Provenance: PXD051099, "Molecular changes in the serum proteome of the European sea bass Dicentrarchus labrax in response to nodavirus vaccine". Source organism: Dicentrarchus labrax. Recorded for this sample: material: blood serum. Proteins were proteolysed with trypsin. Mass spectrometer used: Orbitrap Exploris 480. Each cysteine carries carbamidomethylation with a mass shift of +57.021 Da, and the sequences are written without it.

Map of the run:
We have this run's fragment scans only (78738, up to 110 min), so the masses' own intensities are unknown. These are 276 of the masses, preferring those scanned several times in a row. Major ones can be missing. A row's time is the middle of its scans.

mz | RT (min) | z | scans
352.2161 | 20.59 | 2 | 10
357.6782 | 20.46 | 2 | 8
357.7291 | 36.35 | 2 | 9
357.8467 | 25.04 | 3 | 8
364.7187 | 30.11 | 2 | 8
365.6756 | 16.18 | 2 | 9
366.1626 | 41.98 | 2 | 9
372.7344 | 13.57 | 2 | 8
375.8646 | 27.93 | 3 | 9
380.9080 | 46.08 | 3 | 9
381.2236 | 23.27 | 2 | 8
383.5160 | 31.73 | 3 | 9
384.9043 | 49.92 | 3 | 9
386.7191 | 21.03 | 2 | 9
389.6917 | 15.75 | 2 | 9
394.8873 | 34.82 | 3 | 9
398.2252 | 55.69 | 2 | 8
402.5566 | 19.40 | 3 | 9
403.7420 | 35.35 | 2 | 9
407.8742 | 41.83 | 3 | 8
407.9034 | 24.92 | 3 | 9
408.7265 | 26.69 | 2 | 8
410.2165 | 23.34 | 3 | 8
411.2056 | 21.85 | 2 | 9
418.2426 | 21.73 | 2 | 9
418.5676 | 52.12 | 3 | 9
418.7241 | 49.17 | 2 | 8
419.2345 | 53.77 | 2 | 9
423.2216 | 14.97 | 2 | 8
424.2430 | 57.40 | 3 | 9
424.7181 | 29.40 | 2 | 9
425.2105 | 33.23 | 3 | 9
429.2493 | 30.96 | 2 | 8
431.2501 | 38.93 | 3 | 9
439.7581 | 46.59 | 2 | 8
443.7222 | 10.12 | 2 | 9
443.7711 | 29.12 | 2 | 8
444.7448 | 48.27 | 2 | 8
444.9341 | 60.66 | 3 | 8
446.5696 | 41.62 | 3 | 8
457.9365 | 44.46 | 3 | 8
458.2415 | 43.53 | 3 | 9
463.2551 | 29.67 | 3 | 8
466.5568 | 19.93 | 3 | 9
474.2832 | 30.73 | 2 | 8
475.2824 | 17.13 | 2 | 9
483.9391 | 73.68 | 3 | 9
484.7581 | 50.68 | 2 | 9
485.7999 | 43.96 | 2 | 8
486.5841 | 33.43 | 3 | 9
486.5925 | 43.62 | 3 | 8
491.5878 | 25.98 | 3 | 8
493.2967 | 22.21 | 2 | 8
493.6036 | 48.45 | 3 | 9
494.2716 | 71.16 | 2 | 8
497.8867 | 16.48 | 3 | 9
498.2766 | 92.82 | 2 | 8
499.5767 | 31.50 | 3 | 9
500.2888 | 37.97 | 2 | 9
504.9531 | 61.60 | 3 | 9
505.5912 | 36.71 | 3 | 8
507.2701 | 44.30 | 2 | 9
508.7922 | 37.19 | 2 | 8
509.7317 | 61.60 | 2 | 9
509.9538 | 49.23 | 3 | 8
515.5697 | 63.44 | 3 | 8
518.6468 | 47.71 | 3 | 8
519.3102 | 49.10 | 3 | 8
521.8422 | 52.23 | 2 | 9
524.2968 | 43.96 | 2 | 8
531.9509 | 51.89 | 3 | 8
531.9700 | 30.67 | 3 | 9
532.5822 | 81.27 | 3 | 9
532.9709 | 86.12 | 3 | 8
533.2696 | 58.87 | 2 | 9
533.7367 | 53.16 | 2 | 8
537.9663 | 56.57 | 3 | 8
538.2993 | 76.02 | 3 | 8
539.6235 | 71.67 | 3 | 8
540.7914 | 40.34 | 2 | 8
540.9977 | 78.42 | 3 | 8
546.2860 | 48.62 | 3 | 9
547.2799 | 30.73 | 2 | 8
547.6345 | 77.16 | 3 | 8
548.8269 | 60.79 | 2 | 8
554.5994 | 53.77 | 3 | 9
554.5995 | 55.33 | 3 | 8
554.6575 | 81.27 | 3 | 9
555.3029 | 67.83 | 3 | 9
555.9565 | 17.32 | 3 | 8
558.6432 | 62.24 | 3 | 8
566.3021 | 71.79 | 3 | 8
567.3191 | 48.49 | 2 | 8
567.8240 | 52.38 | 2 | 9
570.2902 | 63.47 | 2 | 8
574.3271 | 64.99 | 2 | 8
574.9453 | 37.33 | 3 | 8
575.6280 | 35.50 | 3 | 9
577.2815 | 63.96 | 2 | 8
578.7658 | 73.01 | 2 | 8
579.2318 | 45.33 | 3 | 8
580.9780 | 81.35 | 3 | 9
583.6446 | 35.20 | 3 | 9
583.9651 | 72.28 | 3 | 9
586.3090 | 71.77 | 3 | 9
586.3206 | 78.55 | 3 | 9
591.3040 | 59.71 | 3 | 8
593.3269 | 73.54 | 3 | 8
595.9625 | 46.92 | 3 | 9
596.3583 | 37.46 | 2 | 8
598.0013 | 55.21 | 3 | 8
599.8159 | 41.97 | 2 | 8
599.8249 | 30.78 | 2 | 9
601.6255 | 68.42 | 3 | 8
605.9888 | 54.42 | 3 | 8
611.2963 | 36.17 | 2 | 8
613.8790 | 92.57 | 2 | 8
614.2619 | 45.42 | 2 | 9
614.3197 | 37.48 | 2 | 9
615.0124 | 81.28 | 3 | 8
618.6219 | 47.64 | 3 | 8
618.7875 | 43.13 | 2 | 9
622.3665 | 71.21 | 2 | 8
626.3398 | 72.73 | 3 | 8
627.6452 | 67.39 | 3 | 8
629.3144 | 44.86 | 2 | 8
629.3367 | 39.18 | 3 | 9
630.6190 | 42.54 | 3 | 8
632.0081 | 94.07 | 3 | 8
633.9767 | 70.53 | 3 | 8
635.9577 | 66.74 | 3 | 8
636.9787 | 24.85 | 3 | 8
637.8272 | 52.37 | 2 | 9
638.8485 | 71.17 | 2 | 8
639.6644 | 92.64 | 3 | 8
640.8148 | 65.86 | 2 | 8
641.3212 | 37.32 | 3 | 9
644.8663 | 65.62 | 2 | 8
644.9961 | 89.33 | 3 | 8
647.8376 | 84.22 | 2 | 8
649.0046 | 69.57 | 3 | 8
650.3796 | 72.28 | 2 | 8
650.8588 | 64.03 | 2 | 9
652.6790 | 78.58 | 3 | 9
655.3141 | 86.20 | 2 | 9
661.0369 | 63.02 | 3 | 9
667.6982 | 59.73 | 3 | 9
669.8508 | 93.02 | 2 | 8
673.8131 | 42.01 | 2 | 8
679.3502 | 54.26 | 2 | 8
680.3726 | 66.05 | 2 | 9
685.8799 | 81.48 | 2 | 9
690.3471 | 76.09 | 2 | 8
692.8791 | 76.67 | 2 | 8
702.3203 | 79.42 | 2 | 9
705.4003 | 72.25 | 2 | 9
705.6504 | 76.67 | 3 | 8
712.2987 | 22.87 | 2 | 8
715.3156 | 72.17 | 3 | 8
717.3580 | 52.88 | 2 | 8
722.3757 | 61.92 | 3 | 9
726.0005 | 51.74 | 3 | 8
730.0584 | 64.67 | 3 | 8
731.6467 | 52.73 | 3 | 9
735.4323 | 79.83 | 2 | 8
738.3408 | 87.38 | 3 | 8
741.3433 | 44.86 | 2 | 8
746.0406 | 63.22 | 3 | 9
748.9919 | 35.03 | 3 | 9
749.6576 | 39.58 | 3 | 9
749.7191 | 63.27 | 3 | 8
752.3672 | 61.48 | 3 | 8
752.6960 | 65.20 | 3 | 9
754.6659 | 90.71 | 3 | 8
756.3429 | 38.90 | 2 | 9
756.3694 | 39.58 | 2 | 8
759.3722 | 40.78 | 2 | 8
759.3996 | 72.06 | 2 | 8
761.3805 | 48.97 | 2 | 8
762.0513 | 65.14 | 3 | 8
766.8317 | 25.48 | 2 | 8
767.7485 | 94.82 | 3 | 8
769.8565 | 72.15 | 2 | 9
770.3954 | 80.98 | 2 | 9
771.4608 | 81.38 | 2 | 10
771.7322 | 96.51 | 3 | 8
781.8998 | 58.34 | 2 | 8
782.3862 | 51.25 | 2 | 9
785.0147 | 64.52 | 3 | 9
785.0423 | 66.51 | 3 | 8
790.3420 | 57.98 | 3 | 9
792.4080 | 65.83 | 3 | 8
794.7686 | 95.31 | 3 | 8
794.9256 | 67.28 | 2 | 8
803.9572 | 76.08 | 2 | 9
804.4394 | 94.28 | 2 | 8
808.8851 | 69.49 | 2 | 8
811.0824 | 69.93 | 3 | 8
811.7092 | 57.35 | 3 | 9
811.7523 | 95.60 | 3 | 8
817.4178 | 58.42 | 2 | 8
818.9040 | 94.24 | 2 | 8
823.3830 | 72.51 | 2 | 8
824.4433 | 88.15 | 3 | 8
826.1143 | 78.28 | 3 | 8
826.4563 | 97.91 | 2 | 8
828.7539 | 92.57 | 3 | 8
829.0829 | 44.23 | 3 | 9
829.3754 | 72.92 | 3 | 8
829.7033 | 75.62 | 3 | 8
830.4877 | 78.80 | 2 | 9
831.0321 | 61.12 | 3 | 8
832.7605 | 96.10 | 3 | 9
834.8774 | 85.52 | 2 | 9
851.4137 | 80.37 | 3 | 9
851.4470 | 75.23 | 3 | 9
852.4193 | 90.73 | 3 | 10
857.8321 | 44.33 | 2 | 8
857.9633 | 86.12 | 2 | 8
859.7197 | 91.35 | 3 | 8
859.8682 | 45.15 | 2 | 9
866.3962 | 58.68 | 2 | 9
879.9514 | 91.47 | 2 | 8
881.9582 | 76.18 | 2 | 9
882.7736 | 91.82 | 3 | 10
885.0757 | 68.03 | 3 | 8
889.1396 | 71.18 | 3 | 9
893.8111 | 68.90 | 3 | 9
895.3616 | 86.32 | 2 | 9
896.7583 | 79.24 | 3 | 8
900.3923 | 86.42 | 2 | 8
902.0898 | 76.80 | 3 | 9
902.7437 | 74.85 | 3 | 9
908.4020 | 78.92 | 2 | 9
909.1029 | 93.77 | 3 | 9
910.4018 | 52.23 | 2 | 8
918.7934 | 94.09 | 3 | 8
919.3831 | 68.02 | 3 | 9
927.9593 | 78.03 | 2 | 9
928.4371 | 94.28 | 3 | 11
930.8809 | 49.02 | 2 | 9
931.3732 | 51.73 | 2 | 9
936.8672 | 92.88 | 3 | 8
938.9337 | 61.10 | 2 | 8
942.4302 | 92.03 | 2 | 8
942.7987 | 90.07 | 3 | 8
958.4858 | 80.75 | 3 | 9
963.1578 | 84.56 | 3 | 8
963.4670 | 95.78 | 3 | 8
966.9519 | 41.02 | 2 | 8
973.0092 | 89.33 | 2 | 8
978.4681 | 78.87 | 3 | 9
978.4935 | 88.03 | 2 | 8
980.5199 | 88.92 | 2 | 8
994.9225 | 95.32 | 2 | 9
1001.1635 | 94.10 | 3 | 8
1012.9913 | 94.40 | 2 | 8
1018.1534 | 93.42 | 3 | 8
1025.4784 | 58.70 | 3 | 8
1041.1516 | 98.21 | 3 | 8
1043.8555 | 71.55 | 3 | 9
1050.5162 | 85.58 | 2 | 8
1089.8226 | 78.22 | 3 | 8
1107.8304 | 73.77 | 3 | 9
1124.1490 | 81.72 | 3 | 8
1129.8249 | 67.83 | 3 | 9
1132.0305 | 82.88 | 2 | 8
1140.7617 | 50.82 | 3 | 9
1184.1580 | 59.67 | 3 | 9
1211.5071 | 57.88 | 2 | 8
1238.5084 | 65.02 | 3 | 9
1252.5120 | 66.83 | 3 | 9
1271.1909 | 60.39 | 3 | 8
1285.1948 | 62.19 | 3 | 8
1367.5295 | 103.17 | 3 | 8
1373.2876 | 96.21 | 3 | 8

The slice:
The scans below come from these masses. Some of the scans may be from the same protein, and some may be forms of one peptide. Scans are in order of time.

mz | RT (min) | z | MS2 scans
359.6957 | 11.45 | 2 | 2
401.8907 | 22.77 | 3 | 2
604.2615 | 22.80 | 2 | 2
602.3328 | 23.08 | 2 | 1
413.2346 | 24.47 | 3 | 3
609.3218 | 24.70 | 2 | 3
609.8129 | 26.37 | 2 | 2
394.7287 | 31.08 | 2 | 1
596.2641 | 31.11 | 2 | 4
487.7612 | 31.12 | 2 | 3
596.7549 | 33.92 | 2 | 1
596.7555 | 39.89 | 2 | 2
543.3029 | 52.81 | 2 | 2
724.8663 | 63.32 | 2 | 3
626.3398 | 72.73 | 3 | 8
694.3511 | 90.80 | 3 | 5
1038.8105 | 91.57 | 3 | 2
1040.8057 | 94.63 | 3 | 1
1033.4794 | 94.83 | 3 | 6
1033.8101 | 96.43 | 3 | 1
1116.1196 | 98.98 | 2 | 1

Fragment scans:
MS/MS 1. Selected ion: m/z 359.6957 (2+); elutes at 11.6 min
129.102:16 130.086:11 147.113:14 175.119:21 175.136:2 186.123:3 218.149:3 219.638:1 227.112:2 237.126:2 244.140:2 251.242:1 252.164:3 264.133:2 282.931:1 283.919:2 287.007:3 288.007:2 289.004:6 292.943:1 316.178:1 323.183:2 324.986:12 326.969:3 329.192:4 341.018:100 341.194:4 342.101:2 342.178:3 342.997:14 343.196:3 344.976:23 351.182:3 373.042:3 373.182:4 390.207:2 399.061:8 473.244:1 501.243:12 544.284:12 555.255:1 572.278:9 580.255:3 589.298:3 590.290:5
Ions assigned: none made
Call: not identified

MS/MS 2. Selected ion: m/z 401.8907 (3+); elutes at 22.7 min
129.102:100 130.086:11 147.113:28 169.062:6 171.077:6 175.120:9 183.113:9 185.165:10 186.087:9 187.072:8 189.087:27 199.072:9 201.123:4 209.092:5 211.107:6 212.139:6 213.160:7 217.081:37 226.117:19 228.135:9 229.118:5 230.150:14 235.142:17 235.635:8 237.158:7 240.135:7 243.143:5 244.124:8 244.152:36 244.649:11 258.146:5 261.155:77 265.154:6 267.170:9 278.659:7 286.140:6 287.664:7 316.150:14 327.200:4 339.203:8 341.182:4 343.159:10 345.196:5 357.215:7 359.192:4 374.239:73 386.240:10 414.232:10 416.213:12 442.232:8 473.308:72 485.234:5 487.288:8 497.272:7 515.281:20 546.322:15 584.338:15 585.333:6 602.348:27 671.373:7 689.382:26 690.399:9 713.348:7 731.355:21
Ions assigned:
147.113 y1
261.155 y2
374.239 y3
473.308 y4
237.158 y4^2+
602.348 y5
689.382 y6
345.196 y6^2+
230.150 b2
359.192 b3
416.213 b4
515.281 b5
258.146 b5^2+
731.355 b7
129.102 y1-18
130.086 y1-17
243.143 y2-18
357.215 y3-17
584.338 y5-18
671.373 y6-18
414.232 y8-18^2+
212.139 b2-18
341.182 b3-18
497.272 b5-18
713.348 b7-18
487.288 a5
169.062 internal EG-18
185.165 internal VL-28
187.072 internal EG
189.087 internal SE-28
199.072 internal SE-18
201.123 internal EV-28
211.107 internal EV-18
213.160 internal VL
217.081 internal SE
228.135 internal LN
229.118 internal EV
286.140 internal EGV
316.150 internal VSE
327.200 internal VLN
Call: TKEGVSEVLNK 99%

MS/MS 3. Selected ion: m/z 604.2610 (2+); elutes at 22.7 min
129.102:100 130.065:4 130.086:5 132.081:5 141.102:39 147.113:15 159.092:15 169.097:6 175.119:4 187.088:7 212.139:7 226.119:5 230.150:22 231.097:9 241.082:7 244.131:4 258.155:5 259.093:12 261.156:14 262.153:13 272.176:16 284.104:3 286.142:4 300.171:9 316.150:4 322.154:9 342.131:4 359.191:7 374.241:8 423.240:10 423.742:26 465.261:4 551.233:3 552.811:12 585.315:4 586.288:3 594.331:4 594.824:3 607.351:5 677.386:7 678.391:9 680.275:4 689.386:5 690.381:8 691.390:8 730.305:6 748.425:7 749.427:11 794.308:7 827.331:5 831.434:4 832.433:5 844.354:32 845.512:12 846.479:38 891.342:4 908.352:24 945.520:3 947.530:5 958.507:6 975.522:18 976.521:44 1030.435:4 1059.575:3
Ions assigned:
175.119 y1
322.154 y2
680.275 y5
794.308 y6
908.352 y7
300.171 b2
258.155 y2-64
844.354 y7-64
1030.435 y8-64
272.176 a2
159.092 immonium W
Call: IWNNENDM(ox)R 90%

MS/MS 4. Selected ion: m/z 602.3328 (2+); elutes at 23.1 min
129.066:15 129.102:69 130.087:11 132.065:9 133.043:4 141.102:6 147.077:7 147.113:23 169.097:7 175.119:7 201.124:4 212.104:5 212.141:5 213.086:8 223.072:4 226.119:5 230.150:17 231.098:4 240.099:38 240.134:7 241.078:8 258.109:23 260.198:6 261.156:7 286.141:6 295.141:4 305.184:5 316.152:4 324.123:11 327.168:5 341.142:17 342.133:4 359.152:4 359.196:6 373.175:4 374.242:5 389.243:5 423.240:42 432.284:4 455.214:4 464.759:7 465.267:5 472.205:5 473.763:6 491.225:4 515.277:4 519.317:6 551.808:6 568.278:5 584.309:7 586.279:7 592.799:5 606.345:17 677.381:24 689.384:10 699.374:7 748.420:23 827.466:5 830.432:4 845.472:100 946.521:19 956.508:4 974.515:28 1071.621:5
Same neutral mass as scan 2, at another charge and at about the same time. Recurring here: scan 2's b2, b3, b5, y1, y2, y3 and y6.
Ions assigned:
147.113 y1
261.156 y2
374.242 y3
689.384 y6
845.472 y8
423.240 y8^2+
974.515 y9
551.808 y10^2+
230.150 b2
359.196 b3
515.277 b5
830.432 b8
129.102 y1-18
130.087 y1-17
827.466 y8-18
956.508 y9-18
212.141 b2-18
584.309 b6-18
286.141 internal EGV
316.152 internal VSE
Call: TKEGVSEVLNK 99%
Likely also present: EQTPAASSTAIK (2+), giving b2 258.109, y2 260.198, y4 432.284, y5 519.317, y6 606.345, y7 677.381, y8 748.420, y10 946.521

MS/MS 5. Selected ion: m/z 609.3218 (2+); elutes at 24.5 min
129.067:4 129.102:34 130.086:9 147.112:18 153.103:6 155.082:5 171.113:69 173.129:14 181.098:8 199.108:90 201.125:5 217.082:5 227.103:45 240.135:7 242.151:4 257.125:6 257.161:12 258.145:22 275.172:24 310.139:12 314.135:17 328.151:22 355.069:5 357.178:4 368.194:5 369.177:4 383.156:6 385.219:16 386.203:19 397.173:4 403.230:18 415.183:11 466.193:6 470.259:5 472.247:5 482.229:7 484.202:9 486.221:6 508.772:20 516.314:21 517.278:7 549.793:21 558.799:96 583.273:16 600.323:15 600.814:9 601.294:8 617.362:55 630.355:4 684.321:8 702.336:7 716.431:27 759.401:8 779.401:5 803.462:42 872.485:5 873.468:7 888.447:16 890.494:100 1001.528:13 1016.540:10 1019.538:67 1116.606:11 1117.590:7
Ions assigned:
147.112 y1
275.172 y2
403.230 y3
516.314 y4
617.362 y5
716.431 y6
803.462 y7
890.494 y8
1019.538 y9
558.799 y10^2+
199.108 b2
328.151 b3
415.183 b4
702.336 b7
129.102 y1-18
130.086 y1-17
257.161 y2-18
258.145 y2-17
385.219 y3-18
386.203 y3-17
872.485 y8-18
873.468 y8-17
1001.528 y9-18
549.793 y10-18^2+
181.098 b2-18
310.139 b3-18
397.173 b4-18
484.202 b5-18
583.273 b6-18
684.321 b7-18
171.113 a2
600.323 precursor-18^2+
600.814 precursor-17^2+
173.129 internal VT-28
201.125 internal VT
217.082 internal ES
227.103 internal PE
242.151 internal LQ
257.125 internal QQ
314.135 internal PES
Call: TPESSVTLQQK 99%

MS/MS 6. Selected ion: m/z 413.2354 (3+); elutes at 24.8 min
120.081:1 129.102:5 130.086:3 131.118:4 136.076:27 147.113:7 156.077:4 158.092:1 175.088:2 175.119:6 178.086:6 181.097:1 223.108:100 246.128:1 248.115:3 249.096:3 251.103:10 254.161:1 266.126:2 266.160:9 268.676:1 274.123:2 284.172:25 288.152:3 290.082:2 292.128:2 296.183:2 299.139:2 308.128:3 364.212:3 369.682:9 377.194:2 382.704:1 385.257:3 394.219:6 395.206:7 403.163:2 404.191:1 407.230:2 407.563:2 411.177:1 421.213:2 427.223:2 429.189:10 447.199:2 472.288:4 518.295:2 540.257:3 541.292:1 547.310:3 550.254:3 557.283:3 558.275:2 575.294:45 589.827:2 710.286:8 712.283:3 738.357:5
Ions assigned: none made
Call: no confident match

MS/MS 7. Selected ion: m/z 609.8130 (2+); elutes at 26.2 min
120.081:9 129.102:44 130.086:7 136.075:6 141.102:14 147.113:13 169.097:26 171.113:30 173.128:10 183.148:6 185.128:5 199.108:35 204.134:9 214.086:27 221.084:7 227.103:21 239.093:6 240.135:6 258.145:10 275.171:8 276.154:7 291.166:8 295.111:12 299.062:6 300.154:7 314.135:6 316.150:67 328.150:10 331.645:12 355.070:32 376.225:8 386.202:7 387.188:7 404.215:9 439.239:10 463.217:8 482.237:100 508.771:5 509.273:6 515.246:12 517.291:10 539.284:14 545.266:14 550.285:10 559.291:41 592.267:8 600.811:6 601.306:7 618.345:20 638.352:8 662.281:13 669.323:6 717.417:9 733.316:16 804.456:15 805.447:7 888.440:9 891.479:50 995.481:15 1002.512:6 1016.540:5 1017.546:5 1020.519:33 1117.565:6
Compared with scan 5, this peptide measures about 0.98 Da heavier. Recurring here: that scan's b2, b3 and y1. Moved by the same mass: that scan's y2 to 276.154, y3 to 404.215, y5 to 618.345, y6 to 717.417, y8 to 891.479.
Ions assigned:
147.113 y1
276.154 y2
404.215 y3
618.345 y5
717.417 y6
891.479 y8
1020.519 y9
1117.565 y10
559.291 y10^2+
199.108 b2
328.150 b3
129.102 y1-18
130.086 y1-17
258.145 y2-18
386.202 y3-18
387.188 y3-17
1002.512 y9-18
550.285 y10-18^2+
171.113 a2
300.154 a3
600.811 precursor-18^2+
601.306 precursor-17^2+
314.135 internal PES
Call: TPESSVTLQQ(deam)K 75%; or TPESSVTLQ(deam)QK 25%
Too few site-determining ions to place the modification firmly.

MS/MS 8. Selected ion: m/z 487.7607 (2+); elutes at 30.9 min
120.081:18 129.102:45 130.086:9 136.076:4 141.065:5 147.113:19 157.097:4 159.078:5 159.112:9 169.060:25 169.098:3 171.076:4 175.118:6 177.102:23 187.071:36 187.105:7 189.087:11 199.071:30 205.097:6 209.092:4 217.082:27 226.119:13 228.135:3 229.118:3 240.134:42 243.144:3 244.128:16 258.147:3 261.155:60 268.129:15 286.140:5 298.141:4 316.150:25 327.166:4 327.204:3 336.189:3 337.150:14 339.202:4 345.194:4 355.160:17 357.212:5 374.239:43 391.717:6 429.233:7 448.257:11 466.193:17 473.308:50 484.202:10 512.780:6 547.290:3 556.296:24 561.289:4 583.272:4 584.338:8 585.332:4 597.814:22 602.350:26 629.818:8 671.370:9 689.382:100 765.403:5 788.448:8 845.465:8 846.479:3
Relative to scan 2, this peptide measures about 229.14 Da lighter. The peaks in common include that scan's y1, y2, y3, y4, y5, y6 and y6^2+. Shifted by that mass: scan 2's b4 to 187.071 (b2 here), b5 to 286.140 (b3 here).
Ions assigned:
147.113 y1
261.155 y2
374.239 y3
473.308 y4
602.350 y5
689.382 y6
345.194 y6^2+
788.448 y7
845.465 y8
187.071 b2
286.140 b3
129.102 y1-18
130.086 y1-17
243.144 y2-18
244.128 y2-17
357.212 y3-17
584.338 y5-18
671.370 y6-18
336.189 y6-18^2+
169.060 b2-18
268.129 b3-18
355.160 b4-18
484.202 b5-18
583.272 b6-18
159.078 a2
258.147 a3
157.097 internal GV
189.087 internal SE-28
199.071 internal SE-18
217.082 internal SE
228.135 internal LN
229.118 internal EV
298.141 internal VSE-18
316.150 internal VSE
327.204 internal VLN
429.233 internal SEVL
Call: EGVSEVLNK 99%

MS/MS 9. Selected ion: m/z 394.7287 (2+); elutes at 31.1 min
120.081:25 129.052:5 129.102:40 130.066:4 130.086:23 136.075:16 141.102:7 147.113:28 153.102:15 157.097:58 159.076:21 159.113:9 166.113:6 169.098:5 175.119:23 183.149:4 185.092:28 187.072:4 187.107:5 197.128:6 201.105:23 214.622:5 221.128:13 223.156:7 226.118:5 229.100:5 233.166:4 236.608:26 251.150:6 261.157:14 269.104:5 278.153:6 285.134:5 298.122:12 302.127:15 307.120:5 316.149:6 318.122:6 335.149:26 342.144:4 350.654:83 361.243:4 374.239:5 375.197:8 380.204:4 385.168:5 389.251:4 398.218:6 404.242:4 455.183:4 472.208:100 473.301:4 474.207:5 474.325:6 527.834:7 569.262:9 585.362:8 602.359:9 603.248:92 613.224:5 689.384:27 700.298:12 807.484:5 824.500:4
Against scan 8, the neutral mass is about 186.06 Da lighter. The peaks in common include that scan's y1, y2, y3, y4, y5 and y6.
Ions assigned:
147.113 y1
261.157 y2
374.239 y3
473.301 y4
602.359 y5
689.384 y6
187.107 b2
316.149 b3
129.102 y1-18
130.086 y1-17
169.098 b2-18
159.113 a2
Call: VSEVLNK 90%

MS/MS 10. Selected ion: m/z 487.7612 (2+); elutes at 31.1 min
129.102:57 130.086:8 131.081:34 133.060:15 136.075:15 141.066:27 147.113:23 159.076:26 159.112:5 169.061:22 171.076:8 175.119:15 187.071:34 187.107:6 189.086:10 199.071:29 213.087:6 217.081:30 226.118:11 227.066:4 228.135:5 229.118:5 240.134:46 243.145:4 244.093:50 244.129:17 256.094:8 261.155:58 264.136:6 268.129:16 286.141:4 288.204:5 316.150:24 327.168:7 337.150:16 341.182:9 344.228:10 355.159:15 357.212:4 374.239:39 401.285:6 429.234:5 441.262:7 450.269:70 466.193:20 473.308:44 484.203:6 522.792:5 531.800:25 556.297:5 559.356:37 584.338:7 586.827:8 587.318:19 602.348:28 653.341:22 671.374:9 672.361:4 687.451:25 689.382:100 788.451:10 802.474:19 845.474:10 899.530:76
The same precursor as scan 8 and at about the same time. Shared peaks include scan 8's y1, y2, y3, y4, y5, y6, y7 and y8.
Ions assigned:
147.113 y1
261.155 y2
374.239 y3
473.308 y4
602.348 y5
689.382 y6
788.451 y7
845.474 y8
187.071 b2
286.141 b3
129.102 y1-18
130.086 y1-17
243.145 y2-18
244.129 y2-17
357.212 y3-17
584.338 y5-18
671.374 y6-18
672.361 y6-17
169.061 b2-18
268.129 b3-18
355.159 b4-18
484.203 b5-18
159.076 a2
316.150 internal VSE
429.234 internal SEVL
Call: EGVSEVLNK 99%
Likely also present: GTDQYPDKASIIR (3+), giving y1 175.119, y2 288.204, y3 401.285, y5 559.356, y6 687.451, y7 802.474, y8 899.530

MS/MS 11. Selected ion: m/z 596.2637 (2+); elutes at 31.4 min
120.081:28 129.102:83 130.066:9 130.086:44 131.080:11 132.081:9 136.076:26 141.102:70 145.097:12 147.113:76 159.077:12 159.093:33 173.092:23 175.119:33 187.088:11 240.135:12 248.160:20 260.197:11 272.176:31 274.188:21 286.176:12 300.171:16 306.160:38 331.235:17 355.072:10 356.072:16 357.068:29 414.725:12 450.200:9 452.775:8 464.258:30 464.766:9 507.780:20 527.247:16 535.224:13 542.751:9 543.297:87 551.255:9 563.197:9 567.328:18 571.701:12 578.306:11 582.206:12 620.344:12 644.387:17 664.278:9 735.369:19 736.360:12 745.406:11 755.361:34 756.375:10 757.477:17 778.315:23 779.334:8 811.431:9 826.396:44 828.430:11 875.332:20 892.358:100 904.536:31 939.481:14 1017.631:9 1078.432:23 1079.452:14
Relative to scan 3, this peptide measures about 15.99 Da lighter. The peaks in common include scan 3's b2 and y1. Moved by the same mass: scan 3's y2 to 306.160, y5 to 664.278, y6 to 778.315, y7 to 892.358.
Ions assigned:
175.119 y1
306.160 y2
535.224 y4
664.278 y5
778.315 y6
892.358 y7
1078.432 y8
300.171 b2
875.332 y7-17
272.176 a2
159.093 immonium W
Call: IWNNENDMR 99%

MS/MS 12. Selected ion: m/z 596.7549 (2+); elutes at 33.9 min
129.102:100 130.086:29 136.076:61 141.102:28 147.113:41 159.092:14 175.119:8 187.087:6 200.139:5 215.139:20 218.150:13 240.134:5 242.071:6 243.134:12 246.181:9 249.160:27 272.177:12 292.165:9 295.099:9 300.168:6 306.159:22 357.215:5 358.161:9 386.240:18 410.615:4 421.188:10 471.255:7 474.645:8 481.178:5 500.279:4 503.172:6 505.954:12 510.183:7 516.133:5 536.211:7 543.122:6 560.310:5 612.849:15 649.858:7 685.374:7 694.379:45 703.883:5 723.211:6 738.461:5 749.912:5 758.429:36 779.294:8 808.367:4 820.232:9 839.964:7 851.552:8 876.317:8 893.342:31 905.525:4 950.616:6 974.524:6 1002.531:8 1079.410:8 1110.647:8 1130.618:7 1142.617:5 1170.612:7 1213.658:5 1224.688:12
Relative to scan 11, this peptide measures about 0.98 Da heavier. Recurring here: scan 11's b2, y1 and y2. Moved by the same mass: scan 11's y4 to 536.211, y6 to 779.294, y7 to 893.342, y8 to 1079.410.
Ions assigned:
175.119 y1
306.159 y2
421.188 y3
536.211 y4
779.294 y6
893.342 y7
1079.410 y8
300.168 b2
876.317 y7-17
272.177 a2
159.092 immonium W
Call: IWNNEN(deam)DMR 95%

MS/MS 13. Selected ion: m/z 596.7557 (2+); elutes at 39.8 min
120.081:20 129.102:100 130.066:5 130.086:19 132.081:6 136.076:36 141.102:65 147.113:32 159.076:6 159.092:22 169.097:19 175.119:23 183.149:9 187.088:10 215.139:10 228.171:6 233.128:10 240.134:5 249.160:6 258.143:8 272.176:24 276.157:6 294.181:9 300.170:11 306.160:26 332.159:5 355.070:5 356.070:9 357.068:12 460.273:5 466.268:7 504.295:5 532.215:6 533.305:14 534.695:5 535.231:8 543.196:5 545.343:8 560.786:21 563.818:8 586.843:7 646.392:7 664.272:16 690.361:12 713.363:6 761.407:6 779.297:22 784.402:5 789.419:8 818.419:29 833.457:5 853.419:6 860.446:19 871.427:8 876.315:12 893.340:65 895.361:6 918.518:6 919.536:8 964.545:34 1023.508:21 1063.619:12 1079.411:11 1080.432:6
The same precursor as scan 12, but 6 min later. A modification may sit on another residue here, which would move the fragments between the two sites. Recurring here: that scan's b2, y1, y2, y6, y7 and y8.
Ions assigned:
175.119 y1
306.160 y2
535.231 y4
664.272 y5
779.297 y6
893.340 y7
1079.411 y8
300.170 b2
876.315 y7-17
272.176 a2
159.092 immonium W
Call: IWNN(deam)ENDMR 98%

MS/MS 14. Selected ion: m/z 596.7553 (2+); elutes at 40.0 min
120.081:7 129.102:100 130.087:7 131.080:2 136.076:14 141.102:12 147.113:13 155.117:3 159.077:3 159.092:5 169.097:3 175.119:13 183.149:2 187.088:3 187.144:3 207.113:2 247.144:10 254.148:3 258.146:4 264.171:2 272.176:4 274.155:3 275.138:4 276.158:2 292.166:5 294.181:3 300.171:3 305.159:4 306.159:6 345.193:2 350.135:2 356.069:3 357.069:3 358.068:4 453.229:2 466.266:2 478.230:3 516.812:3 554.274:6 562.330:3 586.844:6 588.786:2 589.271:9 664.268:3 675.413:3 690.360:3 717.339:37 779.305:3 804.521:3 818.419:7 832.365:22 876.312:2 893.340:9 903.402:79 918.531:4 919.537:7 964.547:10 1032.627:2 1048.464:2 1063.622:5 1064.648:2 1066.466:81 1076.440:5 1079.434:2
Same precursor as scan 12, but 6 min later. A modification may sit on another residue here, which would move the fragments between the two sites. The peaks in common include scan 12's b2, y1, y2, y6, y7 and y8.
Ions assigned:
175.119 y1
306.159 y2
664.268 y5
779.305 y6
893.340 y7
1079.434 y8
300.171 b2
876.312 y7-17
272.176 a2
159.092 immonium W
Call: IWNN(deam)ENDMR 60%; or IWN(deam)NENDMR 15%; or another sequence or form 25%
Too few site-determining ions to place the modification firmly.

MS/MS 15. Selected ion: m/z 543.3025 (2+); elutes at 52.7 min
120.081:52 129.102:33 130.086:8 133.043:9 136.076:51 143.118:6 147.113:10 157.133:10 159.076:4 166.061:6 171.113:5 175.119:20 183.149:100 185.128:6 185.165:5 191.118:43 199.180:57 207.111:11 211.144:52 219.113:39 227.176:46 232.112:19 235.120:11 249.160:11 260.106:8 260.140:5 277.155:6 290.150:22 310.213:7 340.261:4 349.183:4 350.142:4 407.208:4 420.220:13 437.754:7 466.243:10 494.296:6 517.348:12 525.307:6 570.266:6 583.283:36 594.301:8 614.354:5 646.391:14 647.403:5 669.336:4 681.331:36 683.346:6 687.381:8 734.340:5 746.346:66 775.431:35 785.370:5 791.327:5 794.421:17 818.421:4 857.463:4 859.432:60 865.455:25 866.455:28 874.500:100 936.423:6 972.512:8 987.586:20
Ions assigned:
175.119 y1
349.183 y3
420.220 y4
583.283 y5
746.346 y6
859.432 y7
972.512 y8
227.176 b2
340.261 b3
199.180 a2
136.076 immonium Y
Call: LLIYYASSR 99%

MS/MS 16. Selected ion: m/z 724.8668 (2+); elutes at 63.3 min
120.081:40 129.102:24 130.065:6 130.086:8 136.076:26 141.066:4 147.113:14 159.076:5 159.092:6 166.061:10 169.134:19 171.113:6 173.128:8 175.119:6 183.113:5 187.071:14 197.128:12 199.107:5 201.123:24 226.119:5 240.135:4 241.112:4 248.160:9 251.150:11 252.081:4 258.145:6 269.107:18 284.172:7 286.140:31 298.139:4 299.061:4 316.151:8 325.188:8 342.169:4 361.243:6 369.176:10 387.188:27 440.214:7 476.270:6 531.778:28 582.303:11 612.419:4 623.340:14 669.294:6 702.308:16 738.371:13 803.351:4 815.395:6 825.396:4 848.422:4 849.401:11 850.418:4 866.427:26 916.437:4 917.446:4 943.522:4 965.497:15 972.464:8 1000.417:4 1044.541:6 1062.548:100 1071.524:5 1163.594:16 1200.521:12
Ions assigned:
147.113 y1
248.160 y2
361.243 y3
476.270 y4
623.340 y5
738.371 y6
866.427 y7
965.497 y8
1062.548 y9
531.778 y9^2+
1163.594 y10
582.303 y10^2+
187.071 b2
286.140 b3
387.188 b4
129.102 y1-18
130.086 y1-17
848.422 y7-18
849.401 y7-17
1044.541 y9-18
369.176 b4-18
159.076 a2
258.145 a3
169.134 internal PV-28
171.113 internal TP-28
173.128 internal VT-28
183.113 internal VT-18
197.128 internal PV
199.107 internal TP
201.123 internal VT
298.139 internal DVT-18
316.151 internal DVT
325.188 internal PVQ
440.214 internal PVQD
702.308 internal PVQDFD
120.081 immonium F
Call: ADVTPVQDFDLTK 99%

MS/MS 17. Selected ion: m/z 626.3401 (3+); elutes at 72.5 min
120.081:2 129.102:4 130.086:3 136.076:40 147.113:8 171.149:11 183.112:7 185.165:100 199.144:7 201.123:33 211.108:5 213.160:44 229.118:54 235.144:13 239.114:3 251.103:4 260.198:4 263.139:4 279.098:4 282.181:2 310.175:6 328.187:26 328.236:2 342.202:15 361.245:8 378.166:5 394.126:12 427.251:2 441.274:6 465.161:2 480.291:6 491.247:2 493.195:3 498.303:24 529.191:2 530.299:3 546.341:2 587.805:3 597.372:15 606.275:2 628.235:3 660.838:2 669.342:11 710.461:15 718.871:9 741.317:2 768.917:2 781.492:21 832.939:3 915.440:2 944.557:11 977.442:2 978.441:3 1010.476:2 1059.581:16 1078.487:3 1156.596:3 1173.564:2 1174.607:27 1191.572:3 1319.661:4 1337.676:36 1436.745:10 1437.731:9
Ions assigned:
147.113 y1
260.198 y2
361.245 y3
498.303 y4
597.372 y5
710.461 y6
781.492 y7
944.557 y8
1059.581 y9
530.299 y9^2+
1174.607 y10
587.805 y10^2+
1337.676 y11
669.342 y11^2+
1436.745 y12
718.871 y12^2+
832.939 y14^2+
213.160 b2
342.202 b3
441.274 b4
129.102 y1-18
130.086 y1-17
480.291 y4-18
1156.596 y10-18
1319.661 y11-18
660.838 y11-17^2+
915.440 b8-18
185.165 a2
171.149 internal VV-28
199.144 internal VV
201.123 internal VE-28
211.108 internal VE-18
229.118 internal VE
235.144 internal VY-28
239.114 internal HT
251.103 internal YD-28
263.139 internal VY
279.098 internal YD
310.175 internal VEV-18
328.187 internal VEV
378.166 internal VYD
394.126 internal YDD
465.161 internal DDYA
491.247 internal EVVY
493.195 internal VYDD
136.076 immonium Y
Call: IVEVVYDDYALVHTIK 99%

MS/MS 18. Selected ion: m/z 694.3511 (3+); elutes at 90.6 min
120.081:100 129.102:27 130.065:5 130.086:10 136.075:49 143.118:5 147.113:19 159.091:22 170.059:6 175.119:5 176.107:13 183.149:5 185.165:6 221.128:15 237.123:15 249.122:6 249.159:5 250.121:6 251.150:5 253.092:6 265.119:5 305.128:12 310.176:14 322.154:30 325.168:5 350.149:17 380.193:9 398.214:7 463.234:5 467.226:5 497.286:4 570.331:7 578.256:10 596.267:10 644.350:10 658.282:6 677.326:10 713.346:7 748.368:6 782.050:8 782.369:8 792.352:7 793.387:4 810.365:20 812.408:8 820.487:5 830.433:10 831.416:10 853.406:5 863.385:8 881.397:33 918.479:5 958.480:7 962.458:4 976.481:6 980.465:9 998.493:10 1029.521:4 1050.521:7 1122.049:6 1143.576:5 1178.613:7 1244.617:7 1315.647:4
Ions assigned:
147.113 y1
398.214 y3
497.286 y4
644.350 y5
830.433 y6
958.480 y7
1029.521 y8
1143.576 y9
1244.617 y10
1315.647 y11
350.149 b2
463.234 b3
129.102 y1-18
130.086 y1-17
748.368 b6-18
322.154 a2
120.081 immonium F
136.075 immonium Y
159.091 immonium W
Call: WYIVGFATNAQWFVNHK 99%

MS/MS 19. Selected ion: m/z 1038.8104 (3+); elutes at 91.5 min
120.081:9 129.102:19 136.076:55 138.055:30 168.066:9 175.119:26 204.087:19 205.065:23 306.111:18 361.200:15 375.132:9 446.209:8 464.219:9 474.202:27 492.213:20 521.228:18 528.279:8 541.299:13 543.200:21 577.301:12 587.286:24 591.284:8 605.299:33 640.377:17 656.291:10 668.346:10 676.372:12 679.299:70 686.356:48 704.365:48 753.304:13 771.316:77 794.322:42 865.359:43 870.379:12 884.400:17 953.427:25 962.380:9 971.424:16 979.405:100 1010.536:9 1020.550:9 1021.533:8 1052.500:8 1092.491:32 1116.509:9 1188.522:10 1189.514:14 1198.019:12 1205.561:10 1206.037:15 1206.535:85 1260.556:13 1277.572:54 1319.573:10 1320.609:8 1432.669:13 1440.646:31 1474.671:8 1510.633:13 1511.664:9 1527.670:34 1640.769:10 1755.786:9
Ions assigned:
175.119 y1
361.200 y2
521.228 y3
679.299 y5
794.322 y6
865.359 y7
979.405 y8
1092.491 y9
1206.535 y10
1277.572 y11
1440.646 y12
1527.670 y13
1640.769 y14
1755.786 y15
1206.037 y22^2+
205.065 b2
306.111 b3
492.213 b5
605.299 b6
704.365 b7
1474.671 b15
962.380 y8-17
1188.522 y10-18
1189.514 y10-17
1260.556 y11-17
1510.633 y13-17
375.132 b4-18
474.202 b5-18
541.299 b6-64
587.286 b6-18
686.356 b7-18
464.219 a5
577.301 a6
676.372 a7
136.076 immonium Y
Call: M(ox)GTSVIVPTDGGDLDLSYANLNADGTCWR 99%

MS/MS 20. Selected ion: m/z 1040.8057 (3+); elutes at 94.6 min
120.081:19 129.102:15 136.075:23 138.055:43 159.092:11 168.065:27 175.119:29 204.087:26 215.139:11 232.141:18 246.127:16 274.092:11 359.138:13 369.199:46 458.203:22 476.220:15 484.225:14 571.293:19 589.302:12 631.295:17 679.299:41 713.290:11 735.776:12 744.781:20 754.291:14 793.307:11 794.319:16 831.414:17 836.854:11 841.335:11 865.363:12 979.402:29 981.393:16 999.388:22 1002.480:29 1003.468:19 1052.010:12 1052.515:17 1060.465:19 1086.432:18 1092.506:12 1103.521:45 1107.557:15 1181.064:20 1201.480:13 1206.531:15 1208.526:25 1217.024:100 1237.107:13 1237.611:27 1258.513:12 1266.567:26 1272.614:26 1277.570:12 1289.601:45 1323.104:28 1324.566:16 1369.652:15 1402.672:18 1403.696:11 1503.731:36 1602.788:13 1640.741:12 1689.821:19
Ions assigned:
175.119 y1
679.299 y5
794.319 y6
865.363 y7
979.402 y8
1092.506 y9
1206.531 y10
1277.570 y11
1640.741 y14
1060.465 y19^2+
1217.024 y22^2+
1266.567 y23^2+
1323.104 y24^2+
476.220 b5
589.302 b6
1208.526 y22-17^2+
359.138 b4-18
458.203 b5-18
571.293 b6-18
136.075 immonium Y
159.092 immonium W
Call: MGTSVIVPTDGGDLDLSYANLNADGTCWR + a sodium ion in place of a proton (+21.982 Da) (site open) 40%; or another sequence or form 60%

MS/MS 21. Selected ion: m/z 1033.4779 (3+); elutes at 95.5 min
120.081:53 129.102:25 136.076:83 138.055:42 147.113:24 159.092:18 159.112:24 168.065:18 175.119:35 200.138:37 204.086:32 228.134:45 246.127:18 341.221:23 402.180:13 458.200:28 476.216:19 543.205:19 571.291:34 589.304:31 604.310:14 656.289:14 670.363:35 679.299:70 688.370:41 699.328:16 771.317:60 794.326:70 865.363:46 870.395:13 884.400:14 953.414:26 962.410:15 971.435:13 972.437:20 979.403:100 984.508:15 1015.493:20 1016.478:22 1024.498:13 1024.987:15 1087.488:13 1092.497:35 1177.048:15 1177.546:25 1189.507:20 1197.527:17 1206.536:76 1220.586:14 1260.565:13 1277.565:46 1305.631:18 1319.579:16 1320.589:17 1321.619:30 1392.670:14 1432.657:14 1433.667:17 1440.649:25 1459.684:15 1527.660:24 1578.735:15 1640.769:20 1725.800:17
Against scan 19, the neutral mass is about 16.00 Da lighter. The peaks in common include that scan's y7, y8, y9, y10, y11, y12, y13 and y14. Shifted by that mass: that scan's b5 to 476.216, b6 to 589.304, b7 to 688.370.
Ions assigned:
175.119 y1
679.299 y5
794.326 y6
865.363 y7
979.403 y8
1092.497 y9
1206.536 y10
1277.565 y11
1440.649 y12
1527.660 y13
1640.769 y14
476.216 b5
589.304 b6
688.370 b7
1189.507 y10-17
1260.565 y11-17
1197.527 y22-17^2+
458.200 b5-18
571.291 b6-18
670.363 b7-18
200.138 internal NL-28
228.134 internal NL
543.205 internal PTDGGD
136.076 immonium Y
159.092 immonium W
Call: MGTSVIVPTDGGDLDLSYANLNADGTCWR 99%

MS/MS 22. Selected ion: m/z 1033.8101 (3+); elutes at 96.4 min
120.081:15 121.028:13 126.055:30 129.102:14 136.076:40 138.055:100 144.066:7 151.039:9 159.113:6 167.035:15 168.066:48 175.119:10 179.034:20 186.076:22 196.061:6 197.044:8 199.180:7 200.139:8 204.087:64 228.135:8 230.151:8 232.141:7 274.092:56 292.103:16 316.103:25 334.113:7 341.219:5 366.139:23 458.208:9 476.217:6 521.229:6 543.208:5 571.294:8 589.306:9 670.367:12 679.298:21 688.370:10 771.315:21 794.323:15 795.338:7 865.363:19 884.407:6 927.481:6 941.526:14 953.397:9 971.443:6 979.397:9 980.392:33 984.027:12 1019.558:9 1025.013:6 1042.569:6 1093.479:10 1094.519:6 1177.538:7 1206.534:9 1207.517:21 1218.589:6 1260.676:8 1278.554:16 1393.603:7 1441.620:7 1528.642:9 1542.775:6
Against scan 21, this peptide measures about 1.00 Da heavier. Shared peaks include that scan's b5, b6, b7, y1, y5, y6 and y7. Shifted by that mass: scan 21's y8 to 980.392, y9 to 1093.479, y10 to 1207.517, y11 to 1278.554, y12 to 1441.620.
Ions assigned:
175.119 y1
521.229 y3
679.298 y5
794.323 y6
865.363 y7
980.392 y8
1093.479 y9
1207.517 y10
1278.554 y11
1441.620 y12
1528.642 y13
1206.534 y22^2+
476.217 b5
589.306 b6
688.370 b7
458.208 b5-18
571.294 b6-18
670.367 b7-18
543.208 internal PTDGGD
136.076 immonium Y
Call: MGTSVIVPTDGGDLDLSYANLN(deam)ADGTCWR 98%

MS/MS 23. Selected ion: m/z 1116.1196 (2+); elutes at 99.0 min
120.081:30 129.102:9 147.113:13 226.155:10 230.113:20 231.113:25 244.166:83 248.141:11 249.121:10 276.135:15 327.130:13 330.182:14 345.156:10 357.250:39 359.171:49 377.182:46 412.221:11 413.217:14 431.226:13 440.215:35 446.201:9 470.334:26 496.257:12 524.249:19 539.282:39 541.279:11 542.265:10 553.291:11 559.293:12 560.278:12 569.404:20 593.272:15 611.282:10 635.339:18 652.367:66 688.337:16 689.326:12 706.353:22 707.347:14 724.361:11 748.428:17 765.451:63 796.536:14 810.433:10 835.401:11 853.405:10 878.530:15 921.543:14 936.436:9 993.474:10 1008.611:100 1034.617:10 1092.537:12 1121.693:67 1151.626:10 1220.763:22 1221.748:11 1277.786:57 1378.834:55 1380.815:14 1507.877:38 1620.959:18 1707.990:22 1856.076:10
Ions assigned:
147.113 y1
244.166 y2
357.250 y3
470.334 y4
569.404 y5
796.536 y7
1008.611 y9
1121.693 y10
1220.763 y11
1277.786 y12
1378.834 y13
1507.877 y14
1620.959 y15
1707.990 y16
249.121 b2
377.182 b3
524.249 b4
611.282 b5
724.361 b6
853.405 b7
129.102 y1-18
226.155 y2-18
231.113 b2-18
359.171 b3-18
593.272 b5-18
706.353 b6-18
707.347 b6-17
835.401 b7-18
993.474 b9-18
1092.537 b10-18
496.257 a4
230.113 internal TQ
248.141 internal QF-28
276.135 internal QF
327.130 internal PDN
440.215 internal LPDN
539.282 internal PDNIV
652.367 internal PDNIVI
120.081 immonium F
Call: FTQFSLETGVLPDNIVILPK 99%

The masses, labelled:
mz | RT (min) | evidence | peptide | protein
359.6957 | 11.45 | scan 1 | unknown | -
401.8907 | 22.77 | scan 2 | TKEGVSEVLNK | LIPO
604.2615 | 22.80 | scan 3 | IWNNENDM(ox)R | LIPO
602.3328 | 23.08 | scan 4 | TKEGVSEVLNK | LIPO
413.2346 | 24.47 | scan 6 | unknown | -
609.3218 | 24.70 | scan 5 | TPESSVTLQQK | LIPO
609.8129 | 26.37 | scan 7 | TPESSVTLQQ(deam)K (site uncertain) | LIPO
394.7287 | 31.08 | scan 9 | VSEVLNK | LIPO
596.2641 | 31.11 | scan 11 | IWNNENDMR | LIPO
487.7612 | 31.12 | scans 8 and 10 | EGVSEVLNK | LIPO
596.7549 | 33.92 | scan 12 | IWNNEN(deam)DMR | LIPO
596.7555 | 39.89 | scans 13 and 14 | IWNN(deam)ENDMR | LIPO
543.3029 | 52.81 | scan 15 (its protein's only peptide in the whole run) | LLIYYASSR | Ig-like domain-containing protein (A0A8P4KII2) (rests on one peptide)
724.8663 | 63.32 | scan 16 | ADVTPVQDFDLTK | LIPO
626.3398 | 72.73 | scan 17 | IVEVVYDDYALVHTIK | LIPO
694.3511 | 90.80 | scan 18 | WYIVGFATNAQWFVNHK | LIPO
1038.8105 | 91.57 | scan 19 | M(ox)GTSVIVPTDGGDLDLSYANLNADGTCWR | LIPO
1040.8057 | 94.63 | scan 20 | MGTSVIVPTDGGDLDLSYANLNADGTCWR with a sodium ion in place of a proton (+21.982 Da); the site is not settled (only a guess) | LIPO, if the peptide is right
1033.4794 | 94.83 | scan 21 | MGTSVIVPTDGGDLDLSYANLNADGTCWR | LIPO
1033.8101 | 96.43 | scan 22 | MGTSVIVPTDGGDLDLSYANLN(deam)ADGTCWR | LIPO
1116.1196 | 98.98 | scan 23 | FTQFSLETGVLPDNIVILPK | LIPO

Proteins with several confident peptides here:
- Scans 2, 3, 4, 5, 7, 8, 9, 10, 11, 12, 13, 16, 17, 18, 19, 21, 22 and 23: 10 peptides of Lipocalin (LIPO, E6ZIH5). These scans cover residues 20-32, 37-53, 58-86, 106-141 and 146-176 of its 182 residues. Scans 14 and 20 may belong here too.